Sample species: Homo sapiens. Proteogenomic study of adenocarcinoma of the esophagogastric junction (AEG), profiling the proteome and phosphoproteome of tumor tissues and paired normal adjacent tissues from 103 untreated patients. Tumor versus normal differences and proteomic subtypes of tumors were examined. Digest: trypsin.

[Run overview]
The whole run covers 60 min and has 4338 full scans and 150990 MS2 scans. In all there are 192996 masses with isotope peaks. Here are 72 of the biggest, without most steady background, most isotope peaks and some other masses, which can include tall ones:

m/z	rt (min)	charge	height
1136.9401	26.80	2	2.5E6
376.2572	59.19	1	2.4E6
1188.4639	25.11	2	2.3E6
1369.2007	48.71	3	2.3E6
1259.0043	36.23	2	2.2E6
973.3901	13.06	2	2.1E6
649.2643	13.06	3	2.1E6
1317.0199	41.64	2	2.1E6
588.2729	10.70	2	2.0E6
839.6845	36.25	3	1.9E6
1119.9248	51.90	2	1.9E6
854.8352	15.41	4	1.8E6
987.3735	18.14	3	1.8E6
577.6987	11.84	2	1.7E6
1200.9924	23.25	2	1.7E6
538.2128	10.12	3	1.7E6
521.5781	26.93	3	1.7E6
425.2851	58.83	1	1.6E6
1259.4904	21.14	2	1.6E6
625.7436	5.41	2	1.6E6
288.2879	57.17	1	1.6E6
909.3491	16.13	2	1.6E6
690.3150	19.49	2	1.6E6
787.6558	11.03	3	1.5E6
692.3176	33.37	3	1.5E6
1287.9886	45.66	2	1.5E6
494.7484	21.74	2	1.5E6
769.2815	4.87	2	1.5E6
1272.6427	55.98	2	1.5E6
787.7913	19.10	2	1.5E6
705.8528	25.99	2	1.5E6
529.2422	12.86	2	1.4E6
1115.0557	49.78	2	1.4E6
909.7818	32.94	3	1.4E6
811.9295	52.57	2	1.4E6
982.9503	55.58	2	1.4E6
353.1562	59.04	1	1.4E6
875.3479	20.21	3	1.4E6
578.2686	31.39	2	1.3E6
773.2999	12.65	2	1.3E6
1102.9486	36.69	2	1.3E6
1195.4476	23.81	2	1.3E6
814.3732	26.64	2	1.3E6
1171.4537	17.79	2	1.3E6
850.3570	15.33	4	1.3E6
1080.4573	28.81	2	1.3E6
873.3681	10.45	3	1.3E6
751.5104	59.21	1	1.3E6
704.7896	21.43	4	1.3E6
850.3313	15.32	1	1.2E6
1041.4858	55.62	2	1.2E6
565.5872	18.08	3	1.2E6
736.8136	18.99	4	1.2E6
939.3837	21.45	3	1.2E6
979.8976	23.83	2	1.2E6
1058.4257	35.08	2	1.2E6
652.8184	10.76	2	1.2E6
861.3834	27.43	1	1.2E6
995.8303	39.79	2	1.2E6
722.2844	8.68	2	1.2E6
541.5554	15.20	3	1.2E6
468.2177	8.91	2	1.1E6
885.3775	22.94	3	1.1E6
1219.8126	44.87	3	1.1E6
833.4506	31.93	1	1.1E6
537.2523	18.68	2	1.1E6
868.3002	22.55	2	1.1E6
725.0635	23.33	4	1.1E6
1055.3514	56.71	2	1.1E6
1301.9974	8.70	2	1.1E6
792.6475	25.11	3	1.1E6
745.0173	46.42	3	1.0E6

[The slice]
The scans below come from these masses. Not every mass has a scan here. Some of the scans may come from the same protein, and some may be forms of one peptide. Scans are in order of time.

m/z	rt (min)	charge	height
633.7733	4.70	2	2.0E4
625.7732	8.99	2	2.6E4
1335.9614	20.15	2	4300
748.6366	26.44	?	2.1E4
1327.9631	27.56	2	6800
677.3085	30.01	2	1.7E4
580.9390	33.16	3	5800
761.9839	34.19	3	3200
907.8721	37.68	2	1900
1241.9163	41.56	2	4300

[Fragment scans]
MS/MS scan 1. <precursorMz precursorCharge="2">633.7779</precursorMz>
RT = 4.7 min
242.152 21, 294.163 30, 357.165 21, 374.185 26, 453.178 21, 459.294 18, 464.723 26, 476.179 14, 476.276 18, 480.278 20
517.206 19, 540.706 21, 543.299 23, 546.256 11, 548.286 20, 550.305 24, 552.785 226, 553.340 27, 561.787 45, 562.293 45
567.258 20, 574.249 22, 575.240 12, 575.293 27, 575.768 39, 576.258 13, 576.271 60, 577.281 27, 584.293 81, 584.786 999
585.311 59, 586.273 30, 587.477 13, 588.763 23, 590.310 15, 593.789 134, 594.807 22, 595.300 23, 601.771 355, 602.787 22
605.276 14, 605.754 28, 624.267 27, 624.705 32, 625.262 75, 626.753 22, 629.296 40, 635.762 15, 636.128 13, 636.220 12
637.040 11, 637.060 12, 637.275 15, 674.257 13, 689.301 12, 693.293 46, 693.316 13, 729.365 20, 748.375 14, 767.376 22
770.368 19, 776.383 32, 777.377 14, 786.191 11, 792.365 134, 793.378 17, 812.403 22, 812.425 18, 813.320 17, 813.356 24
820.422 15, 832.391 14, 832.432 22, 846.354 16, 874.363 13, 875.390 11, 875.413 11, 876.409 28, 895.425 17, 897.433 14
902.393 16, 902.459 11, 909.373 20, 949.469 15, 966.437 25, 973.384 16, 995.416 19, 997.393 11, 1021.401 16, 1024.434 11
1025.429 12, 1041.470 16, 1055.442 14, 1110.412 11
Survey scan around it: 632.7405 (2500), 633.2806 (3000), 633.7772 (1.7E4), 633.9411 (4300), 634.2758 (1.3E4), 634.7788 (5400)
Fragment matches: 693.293 (y7); 792.365 (y8); 973.384 (y9); 294.163 (b2); 574.249 (b4); 874.363 (b8); 1021.401 (b9); 629.296 (y7-64); 875.413 (y9-98); 476.276 (b4-98); 590.310 (b6-98); 776.383 (b8-98); 546.256 (a4); 584.786 (parent-98(2+)); 601.771 (parent-64(2+)); 625.262 (parent-17(2+))
First choice: RHT(ph)VGGGEM(ox)AR
Estimated confidence: 99%

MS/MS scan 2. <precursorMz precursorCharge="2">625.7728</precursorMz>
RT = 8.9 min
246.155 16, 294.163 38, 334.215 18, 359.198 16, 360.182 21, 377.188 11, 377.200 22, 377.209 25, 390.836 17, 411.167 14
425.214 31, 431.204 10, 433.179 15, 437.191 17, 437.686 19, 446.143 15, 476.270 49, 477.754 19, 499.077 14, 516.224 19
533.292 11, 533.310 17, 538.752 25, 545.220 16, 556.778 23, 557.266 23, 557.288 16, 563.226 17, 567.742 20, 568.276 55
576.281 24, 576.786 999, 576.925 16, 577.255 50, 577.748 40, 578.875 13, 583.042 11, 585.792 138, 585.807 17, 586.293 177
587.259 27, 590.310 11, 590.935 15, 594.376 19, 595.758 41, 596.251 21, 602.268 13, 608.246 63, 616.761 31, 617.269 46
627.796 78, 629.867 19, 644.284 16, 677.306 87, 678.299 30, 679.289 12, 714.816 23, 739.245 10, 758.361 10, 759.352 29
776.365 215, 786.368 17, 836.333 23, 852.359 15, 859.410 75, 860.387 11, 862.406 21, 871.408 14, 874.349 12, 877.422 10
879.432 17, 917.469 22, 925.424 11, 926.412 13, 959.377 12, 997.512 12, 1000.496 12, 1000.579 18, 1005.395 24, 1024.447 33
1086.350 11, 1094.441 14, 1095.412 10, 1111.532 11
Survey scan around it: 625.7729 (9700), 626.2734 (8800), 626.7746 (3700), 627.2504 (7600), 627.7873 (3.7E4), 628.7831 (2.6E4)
Against scan 1, this peptide measures about 16.01 Da lighter. Shared peaks include that scan's b2 and b8. Moved by the same mass: scan 1's b9 to 1005.395, y8 to 776.365.
Fragment matches: 246.155 (y2); 377.200 (y3); 677.306 (y7); 776.365 (y8); 1094.441 (y10); 294.163 (b2); 874.349 (b8); 437.686 (b8(2+)); 1005.395 (b9); 602.268 (y6-18); 758.361 (y8-18); 759.352 (y8-17); 859.410 (y9-98); 377.209 (b3-98); 476.270 (b4-98); 533.292 (b5-98); 590.310 (b6-98); 576.786 (parent-98(2+)); 616.761 (parent-18(2+)); 617.269 (parent-17(2+))
First choice: RHT(ph)VGGGEMAR
Estimated confidence: 99%

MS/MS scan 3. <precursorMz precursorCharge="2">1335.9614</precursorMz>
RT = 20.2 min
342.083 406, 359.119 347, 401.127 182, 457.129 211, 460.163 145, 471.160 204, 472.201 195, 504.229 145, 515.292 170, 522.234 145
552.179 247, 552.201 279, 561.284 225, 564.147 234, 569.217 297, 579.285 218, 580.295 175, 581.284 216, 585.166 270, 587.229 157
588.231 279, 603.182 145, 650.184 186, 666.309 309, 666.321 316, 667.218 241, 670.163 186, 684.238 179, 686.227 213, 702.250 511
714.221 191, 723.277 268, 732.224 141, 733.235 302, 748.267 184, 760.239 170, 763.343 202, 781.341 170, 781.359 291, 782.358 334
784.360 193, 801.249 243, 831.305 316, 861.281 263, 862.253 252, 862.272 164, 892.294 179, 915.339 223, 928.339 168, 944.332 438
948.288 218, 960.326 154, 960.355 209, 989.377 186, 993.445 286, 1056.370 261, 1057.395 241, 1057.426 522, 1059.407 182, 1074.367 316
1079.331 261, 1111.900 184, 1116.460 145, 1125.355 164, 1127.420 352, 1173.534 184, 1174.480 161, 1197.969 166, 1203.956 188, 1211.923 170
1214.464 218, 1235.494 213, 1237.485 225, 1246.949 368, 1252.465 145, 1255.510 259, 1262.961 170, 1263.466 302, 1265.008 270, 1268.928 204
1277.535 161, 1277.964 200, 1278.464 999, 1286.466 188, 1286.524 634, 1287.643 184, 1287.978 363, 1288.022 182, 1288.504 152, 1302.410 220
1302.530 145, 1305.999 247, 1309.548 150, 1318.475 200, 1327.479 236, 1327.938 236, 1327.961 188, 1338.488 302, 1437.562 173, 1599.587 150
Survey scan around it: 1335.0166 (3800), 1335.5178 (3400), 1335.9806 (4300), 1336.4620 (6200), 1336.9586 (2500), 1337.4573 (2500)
Fragment matches: 579.285 (y5); 666.321 (y6); 781.359 (y7); 1057.426 (y9); 472.201 (b4); 587.229 (b5); 702.250 (b6); 831.305 (b7); 960.355 (b8); 1074.367 (b9); 515.292 (y5-64); 561.284 (y5-18); 763.343 (y7-18); 569.217 (b5-18); 684.238 (b6-18); 1056.370 (b9-18)
First choice: EVDQDDEENS(ph)EEDEM(ox)DSGTM(ox)VR
Estimated confidence: 90%

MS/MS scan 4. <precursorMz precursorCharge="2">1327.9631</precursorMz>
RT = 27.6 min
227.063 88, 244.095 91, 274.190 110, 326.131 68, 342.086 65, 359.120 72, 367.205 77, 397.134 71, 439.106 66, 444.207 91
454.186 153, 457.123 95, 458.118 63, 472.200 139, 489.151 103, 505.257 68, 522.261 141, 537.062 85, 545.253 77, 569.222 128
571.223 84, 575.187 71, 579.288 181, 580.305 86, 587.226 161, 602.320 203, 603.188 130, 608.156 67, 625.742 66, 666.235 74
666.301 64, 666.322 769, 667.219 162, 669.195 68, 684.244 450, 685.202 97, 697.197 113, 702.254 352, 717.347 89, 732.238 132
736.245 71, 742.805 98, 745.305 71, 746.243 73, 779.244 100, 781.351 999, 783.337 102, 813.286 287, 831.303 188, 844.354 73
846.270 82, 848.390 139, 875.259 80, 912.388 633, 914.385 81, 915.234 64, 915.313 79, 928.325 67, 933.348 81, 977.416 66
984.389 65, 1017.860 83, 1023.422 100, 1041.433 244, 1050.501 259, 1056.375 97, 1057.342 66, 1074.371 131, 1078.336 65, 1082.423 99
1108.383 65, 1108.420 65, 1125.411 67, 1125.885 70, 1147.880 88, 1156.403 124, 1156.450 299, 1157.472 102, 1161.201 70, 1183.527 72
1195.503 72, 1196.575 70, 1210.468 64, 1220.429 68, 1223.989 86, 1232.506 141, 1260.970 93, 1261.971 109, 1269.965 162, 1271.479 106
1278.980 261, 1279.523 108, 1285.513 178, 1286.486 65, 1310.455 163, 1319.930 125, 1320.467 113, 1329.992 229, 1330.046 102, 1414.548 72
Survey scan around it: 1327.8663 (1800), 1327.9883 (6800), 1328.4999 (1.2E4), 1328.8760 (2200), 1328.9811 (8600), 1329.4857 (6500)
Against scan 3, the neutral mass is about 16.00 Da lighter. Shared peaks include that scan's b4, b5, b6, b7, b9, y5, y6 and y7. Shifted by that mass: scan 3's y9 to 1041.433.
Fragment matches: 274.190 (y2); 522.261 (y4); 579.288 (y5); 666.322 (y6); 781.351 (y7); 912.388 (y8); 1041.433 (y9); 1156.450 (y10); 1285.513 (y11); 1414.548 (y12); 1156.403 (y19(2+)); 472.200 (b4); 587.226 (b5); 702.254 (b6); 831.303 (b7); 1074.371 (b9); 602.320 (y6-64); 717.347 (y7-64); 848.390 (y8-64); 1023.422 (y9-18); 1147.880 (y19-17(2+)); 326.131 (b3-18); 454.186 (b4-18); 569.222 (b5-18); 684.244 (b6-18); 813.286 (b7-18); 1056.375 (b9-18); 1057.342 (b9-17); 444.207 (a4); 1278.980 (parent-98(2+)); 359.120 (int DQD)
First choice: EVDQDDEENS(ph)EEDEMDSGTM(ox)VR
Estimated confidence: 99%

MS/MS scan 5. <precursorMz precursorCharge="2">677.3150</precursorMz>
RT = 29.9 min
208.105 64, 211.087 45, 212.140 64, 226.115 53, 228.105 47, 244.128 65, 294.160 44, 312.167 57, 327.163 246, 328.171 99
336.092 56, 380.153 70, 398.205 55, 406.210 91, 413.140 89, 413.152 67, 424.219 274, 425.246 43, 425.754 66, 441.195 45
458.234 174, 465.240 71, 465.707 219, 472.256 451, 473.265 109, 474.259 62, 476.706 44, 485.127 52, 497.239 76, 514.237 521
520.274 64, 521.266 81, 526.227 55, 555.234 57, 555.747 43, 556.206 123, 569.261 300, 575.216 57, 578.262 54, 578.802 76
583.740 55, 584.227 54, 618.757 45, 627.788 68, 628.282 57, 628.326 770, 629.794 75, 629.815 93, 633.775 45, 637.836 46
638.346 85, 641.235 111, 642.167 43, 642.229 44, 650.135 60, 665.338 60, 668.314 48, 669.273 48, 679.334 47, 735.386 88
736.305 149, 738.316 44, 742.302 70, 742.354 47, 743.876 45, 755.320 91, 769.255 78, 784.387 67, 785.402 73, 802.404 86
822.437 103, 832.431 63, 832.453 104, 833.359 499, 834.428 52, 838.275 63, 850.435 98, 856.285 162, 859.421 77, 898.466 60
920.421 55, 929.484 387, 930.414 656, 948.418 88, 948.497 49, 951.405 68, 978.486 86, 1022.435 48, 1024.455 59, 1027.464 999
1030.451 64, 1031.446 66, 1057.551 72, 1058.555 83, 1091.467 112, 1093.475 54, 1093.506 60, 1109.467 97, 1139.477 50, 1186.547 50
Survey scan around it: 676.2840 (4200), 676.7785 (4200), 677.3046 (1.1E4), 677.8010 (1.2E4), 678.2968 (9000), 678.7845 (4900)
Fragment matches: 472.256 (y4); 736.305 (y6); 833.359 (y7); 930.414 (y8); 465.707 (y8(2+)); 1027.464 (y9); 514.237 (y9(2+)); 578.262 (y10(2+)); 327.163 (b3); 424.219 (b4); 521.266 (b5); 735.386 (y7-98); 832.431 (y8-98); 929.484 (y9-98); 465.240 (y9-98(2+)); 1057.551 (y10-98); 569.261 (y10-18(2+)); 406.210 (b4-18); 784.387 (b8-98); 978.486 (b10-98); 628.326 (parent-98(2+)); 668.314 (parent-18(2+)); 226.115 (int PQ); 1058.555 (y10-98 iso1)
First choice: TPQPPPPS(ph)PPMK
Estimated confidence: 99%

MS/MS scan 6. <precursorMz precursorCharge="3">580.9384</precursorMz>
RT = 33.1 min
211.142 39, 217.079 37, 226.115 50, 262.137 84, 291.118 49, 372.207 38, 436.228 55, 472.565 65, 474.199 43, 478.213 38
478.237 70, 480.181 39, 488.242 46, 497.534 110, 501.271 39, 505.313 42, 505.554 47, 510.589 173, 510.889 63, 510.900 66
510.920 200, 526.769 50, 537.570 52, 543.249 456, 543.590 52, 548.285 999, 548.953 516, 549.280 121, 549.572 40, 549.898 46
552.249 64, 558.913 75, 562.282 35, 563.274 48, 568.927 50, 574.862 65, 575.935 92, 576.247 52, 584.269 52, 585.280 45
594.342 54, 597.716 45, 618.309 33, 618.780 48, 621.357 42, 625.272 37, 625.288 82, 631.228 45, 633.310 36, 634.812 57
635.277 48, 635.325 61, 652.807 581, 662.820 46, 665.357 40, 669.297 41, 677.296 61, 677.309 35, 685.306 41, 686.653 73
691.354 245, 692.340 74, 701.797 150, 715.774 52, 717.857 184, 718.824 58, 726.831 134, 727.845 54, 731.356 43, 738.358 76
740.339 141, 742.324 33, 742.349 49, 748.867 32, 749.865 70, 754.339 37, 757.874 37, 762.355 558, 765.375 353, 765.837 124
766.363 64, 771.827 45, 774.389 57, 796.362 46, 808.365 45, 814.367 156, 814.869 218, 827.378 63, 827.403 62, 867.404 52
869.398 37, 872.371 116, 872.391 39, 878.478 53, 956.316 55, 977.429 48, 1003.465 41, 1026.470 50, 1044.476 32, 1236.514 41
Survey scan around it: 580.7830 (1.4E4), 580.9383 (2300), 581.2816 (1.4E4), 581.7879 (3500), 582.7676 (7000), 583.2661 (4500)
Fragment matches: 262.137 (y2); 478.213 (y4); 625.288 (y5); 738.358 (y6); 867.404 (y7); 701.797 (y11(2+)); 765.837 (y12(2+)); 510.900 (y12(3+)); 814.367 (y13(2+)); 543.249 (y13(3+)); 211.142 (b2); 1003.465 (b8); 740.339 (b12(2+)); 652.807 (y11-98(2+)); 765.375 (y13-98(2+)); 505.313 (b5-98); 585.280 (b5-18); 742.349 (b6-17); 691.354 (b12-98(2+)); 731.356 (b12-18(2+)); 748.867 (b13-98(2+)); 548.285 (parent-98(3+)); 814.869 (y13(2+) iso1)
First choice: LPKPS(ph)RDELFTDDK
Estimated confidence: 99%

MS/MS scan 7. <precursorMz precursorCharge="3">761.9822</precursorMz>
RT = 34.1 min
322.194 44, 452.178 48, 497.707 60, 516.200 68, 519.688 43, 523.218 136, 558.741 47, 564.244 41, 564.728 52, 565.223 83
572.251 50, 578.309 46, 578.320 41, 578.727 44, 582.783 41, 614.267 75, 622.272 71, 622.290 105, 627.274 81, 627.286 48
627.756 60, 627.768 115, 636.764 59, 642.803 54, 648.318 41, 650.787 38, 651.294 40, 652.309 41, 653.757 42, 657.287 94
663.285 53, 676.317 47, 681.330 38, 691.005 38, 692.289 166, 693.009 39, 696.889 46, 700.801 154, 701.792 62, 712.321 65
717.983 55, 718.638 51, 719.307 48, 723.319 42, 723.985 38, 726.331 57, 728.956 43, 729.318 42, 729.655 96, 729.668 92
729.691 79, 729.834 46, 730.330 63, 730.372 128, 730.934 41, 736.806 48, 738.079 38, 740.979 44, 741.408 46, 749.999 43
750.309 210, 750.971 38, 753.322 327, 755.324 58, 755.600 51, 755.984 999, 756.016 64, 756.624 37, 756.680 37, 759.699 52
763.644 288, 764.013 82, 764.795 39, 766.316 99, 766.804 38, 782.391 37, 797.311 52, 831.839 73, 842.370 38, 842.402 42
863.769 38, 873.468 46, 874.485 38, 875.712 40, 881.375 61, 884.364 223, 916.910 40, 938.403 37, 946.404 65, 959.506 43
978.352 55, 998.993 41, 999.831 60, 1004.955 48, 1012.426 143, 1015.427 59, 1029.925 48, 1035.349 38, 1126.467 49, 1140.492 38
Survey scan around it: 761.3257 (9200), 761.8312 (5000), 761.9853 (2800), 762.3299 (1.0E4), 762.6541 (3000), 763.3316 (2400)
Fragment matches: 523.218 (y4); 622.290 (y5); 753.322 (y6); 884.364 (y7); 1012.426 (y8); 1140.492 (y9); 627.286 (y10(2+)); 516.200 (b9(2+)); 636.764 (b11(2+)); 700.801 (b12(2+)); 766.316 (b13(2+)); 831.839 (b14(2+)); 881.375 (b15(2+)); 497.707 (y8-18(2+)); 676.317 (b6-98); 1126.467 (b10-18); 627.768 (b11-18(2+)); 692.289 (b12-17(2+)); 755.984 (parent-18(3+))
First choice: EPS(ph)RHSAGELQQMMVEC(cam)SK
Estimated confidence: 45%
Competing matches: EPSRHS(ph)AGELQQMMVEC(cam)SK (45%)
The peaks do not settle the modification site.

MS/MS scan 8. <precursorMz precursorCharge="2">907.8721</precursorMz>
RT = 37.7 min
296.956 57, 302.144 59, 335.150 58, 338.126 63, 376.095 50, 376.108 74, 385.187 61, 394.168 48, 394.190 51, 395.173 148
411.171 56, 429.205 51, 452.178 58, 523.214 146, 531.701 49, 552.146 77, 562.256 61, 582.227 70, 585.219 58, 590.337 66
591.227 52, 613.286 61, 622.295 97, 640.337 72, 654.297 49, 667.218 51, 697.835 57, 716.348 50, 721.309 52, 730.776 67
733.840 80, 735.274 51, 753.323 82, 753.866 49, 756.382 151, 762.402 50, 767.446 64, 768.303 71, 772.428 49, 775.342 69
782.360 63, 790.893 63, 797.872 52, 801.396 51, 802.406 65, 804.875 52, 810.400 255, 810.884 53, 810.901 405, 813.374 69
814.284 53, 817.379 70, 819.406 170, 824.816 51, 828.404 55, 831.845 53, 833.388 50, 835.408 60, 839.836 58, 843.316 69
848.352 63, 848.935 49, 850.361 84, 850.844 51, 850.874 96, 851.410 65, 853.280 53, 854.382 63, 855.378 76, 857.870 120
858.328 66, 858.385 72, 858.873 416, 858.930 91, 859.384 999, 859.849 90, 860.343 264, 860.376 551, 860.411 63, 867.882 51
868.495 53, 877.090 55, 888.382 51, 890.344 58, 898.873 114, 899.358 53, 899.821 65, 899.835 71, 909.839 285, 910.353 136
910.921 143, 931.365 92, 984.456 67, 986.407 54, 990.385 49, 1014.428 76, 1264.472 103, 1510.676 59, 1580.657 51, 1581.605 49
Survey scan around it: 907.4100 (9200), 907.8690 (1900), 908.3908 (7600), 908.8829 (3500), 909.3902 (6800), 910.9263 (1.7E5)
Fragment matches: 394.168 (y3); 523.214 (y4); 622.295 (y5); 753.323 (y6); 1510.676 (y13); 376.108 (b3); 931.365 (b8); 531.701 (b9(2+)); 1581.605 (b13); 335.150 (b4-98); 833.388 (b8-98); 858.873 (parent-98(2+)); 898.873 (parent-18(2+)); 899.358 (parent-17(2+))
First choice: HS(ph)AGELQQMMVEC(cam)SK
Estimated confidence: 90%

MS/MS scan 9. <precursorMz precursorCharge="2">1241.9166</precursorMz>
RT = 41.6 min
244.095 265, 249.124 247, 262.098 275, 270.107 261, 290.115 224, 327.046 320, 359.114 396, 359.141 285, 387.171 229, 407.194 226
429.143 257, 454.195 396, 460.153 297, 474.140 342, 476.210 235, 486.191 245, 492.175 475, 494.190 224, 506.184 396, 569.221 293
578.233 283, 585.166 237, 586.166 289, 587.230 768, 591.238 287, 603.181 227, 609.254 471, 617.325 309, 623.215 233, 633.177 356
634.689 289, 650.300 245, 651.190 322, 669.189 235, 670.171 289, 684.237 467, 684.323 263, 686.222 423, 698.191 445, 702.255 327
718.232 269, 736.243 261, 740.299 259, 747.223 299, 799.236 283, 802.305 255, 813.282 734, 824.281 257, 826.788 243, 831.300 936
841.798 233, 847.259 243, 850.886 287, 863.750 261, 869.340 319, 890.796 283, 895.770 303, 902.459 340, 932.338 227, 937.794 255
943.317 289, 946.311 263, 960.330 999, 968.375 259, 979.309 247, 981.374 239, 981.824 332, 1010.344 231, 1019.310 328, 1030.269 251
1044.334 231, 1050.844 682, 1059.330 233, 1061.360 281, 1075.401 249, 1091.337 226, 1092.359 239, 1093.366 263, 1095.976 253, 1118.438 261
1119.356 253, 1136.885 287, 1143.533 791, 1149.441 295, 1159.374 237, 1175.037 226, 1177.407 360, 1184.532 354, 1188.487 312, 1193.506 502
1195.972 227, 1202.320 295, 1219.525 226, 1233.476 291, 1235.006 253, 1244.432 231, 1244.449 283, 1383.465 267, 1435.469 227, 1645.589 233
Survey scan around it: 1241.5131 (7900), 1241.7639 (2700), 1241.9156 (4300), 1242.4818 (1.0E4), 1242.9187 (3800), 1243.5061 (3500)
Against scan 4, this peptide measures about 172.09 Da lighter. Shared peaks include that scan's b5, b6 and b7. Moved by the same mass: that scan's y5 to 407.194 (y4 here), y7 to 609.254 (y6 here), y8 to 740.299 (y7 here), y9 to 869.340 (y8 here).
Fragment matches: 249.124 (y2); 407.194 (y4); 609.254 (y6); 740.299 (y7); 869.340 (y8); 587.230 (b5); 702.255 (b6); 831.300 (b7); 960.330 (b8); 476.210 (y5-18); 591.238 (y6-18); 454.195 (b4-18); 569.221 (b5-18); 684.237 (b6-18); 813.282 (b7-18); 943.317 (b8-17); 1645.589 (b14-98); 290.115 (int GTM)
First choice: EVDQDDEENS(ph)EEDEMDSGTMV
Estimated confidence: 90%

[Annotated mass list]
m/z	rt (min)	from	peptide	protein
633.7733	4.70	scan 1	RHT(ph)VGGGEM(ox)AR	PRR14
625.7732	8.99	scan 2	RHT(ph)VGGGEMAR	PRR14
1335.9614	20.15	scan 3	EVDQDDEENS(ph)EEDEM(ox)DSGTM(ox)VR	STK4
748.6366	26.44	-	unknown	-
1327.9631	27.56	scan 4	EVDQDDEENS(ph)EEDEMDSGTM(ox)VR	STK4
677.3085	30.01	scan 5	TPQPPPPS(ph)PPMK	PRR14
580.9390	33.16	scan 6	LPKPS(ph)RDELFTDDK	CPT2
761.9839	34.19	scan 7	EPS(ph)RHSAGELQQMMVEC(cam)SK (site uncertain)	CPT2
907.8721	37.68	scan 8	HS(ph)AGELQQMMVEC(cam)SK	CPT2
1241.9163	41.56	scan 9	EVDQDDEENS(ph)EEDEMDSGTMV	STK4

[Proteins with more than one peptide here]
- Scans 1, 2 and 5: 2 peptides of Proline-rich protein 14 (PRR14, Q9BWN1). These scans cover residues 270-281 and 361-371 of its 585 residues.
- Scans 3, 4 and 9: 2 peptides of Serine/threonine-protein kinase 4 (STK4, Q13043). These scans cover residues 311-332 of its 487 residues.
- Scans 6, 7 and 8: 3 peptides of Carnitine O-palmitoyltransferase 2, mitochondrial (CPT2, P23786). These scans cover residues 226-239 and 519-537 of its 658 residues.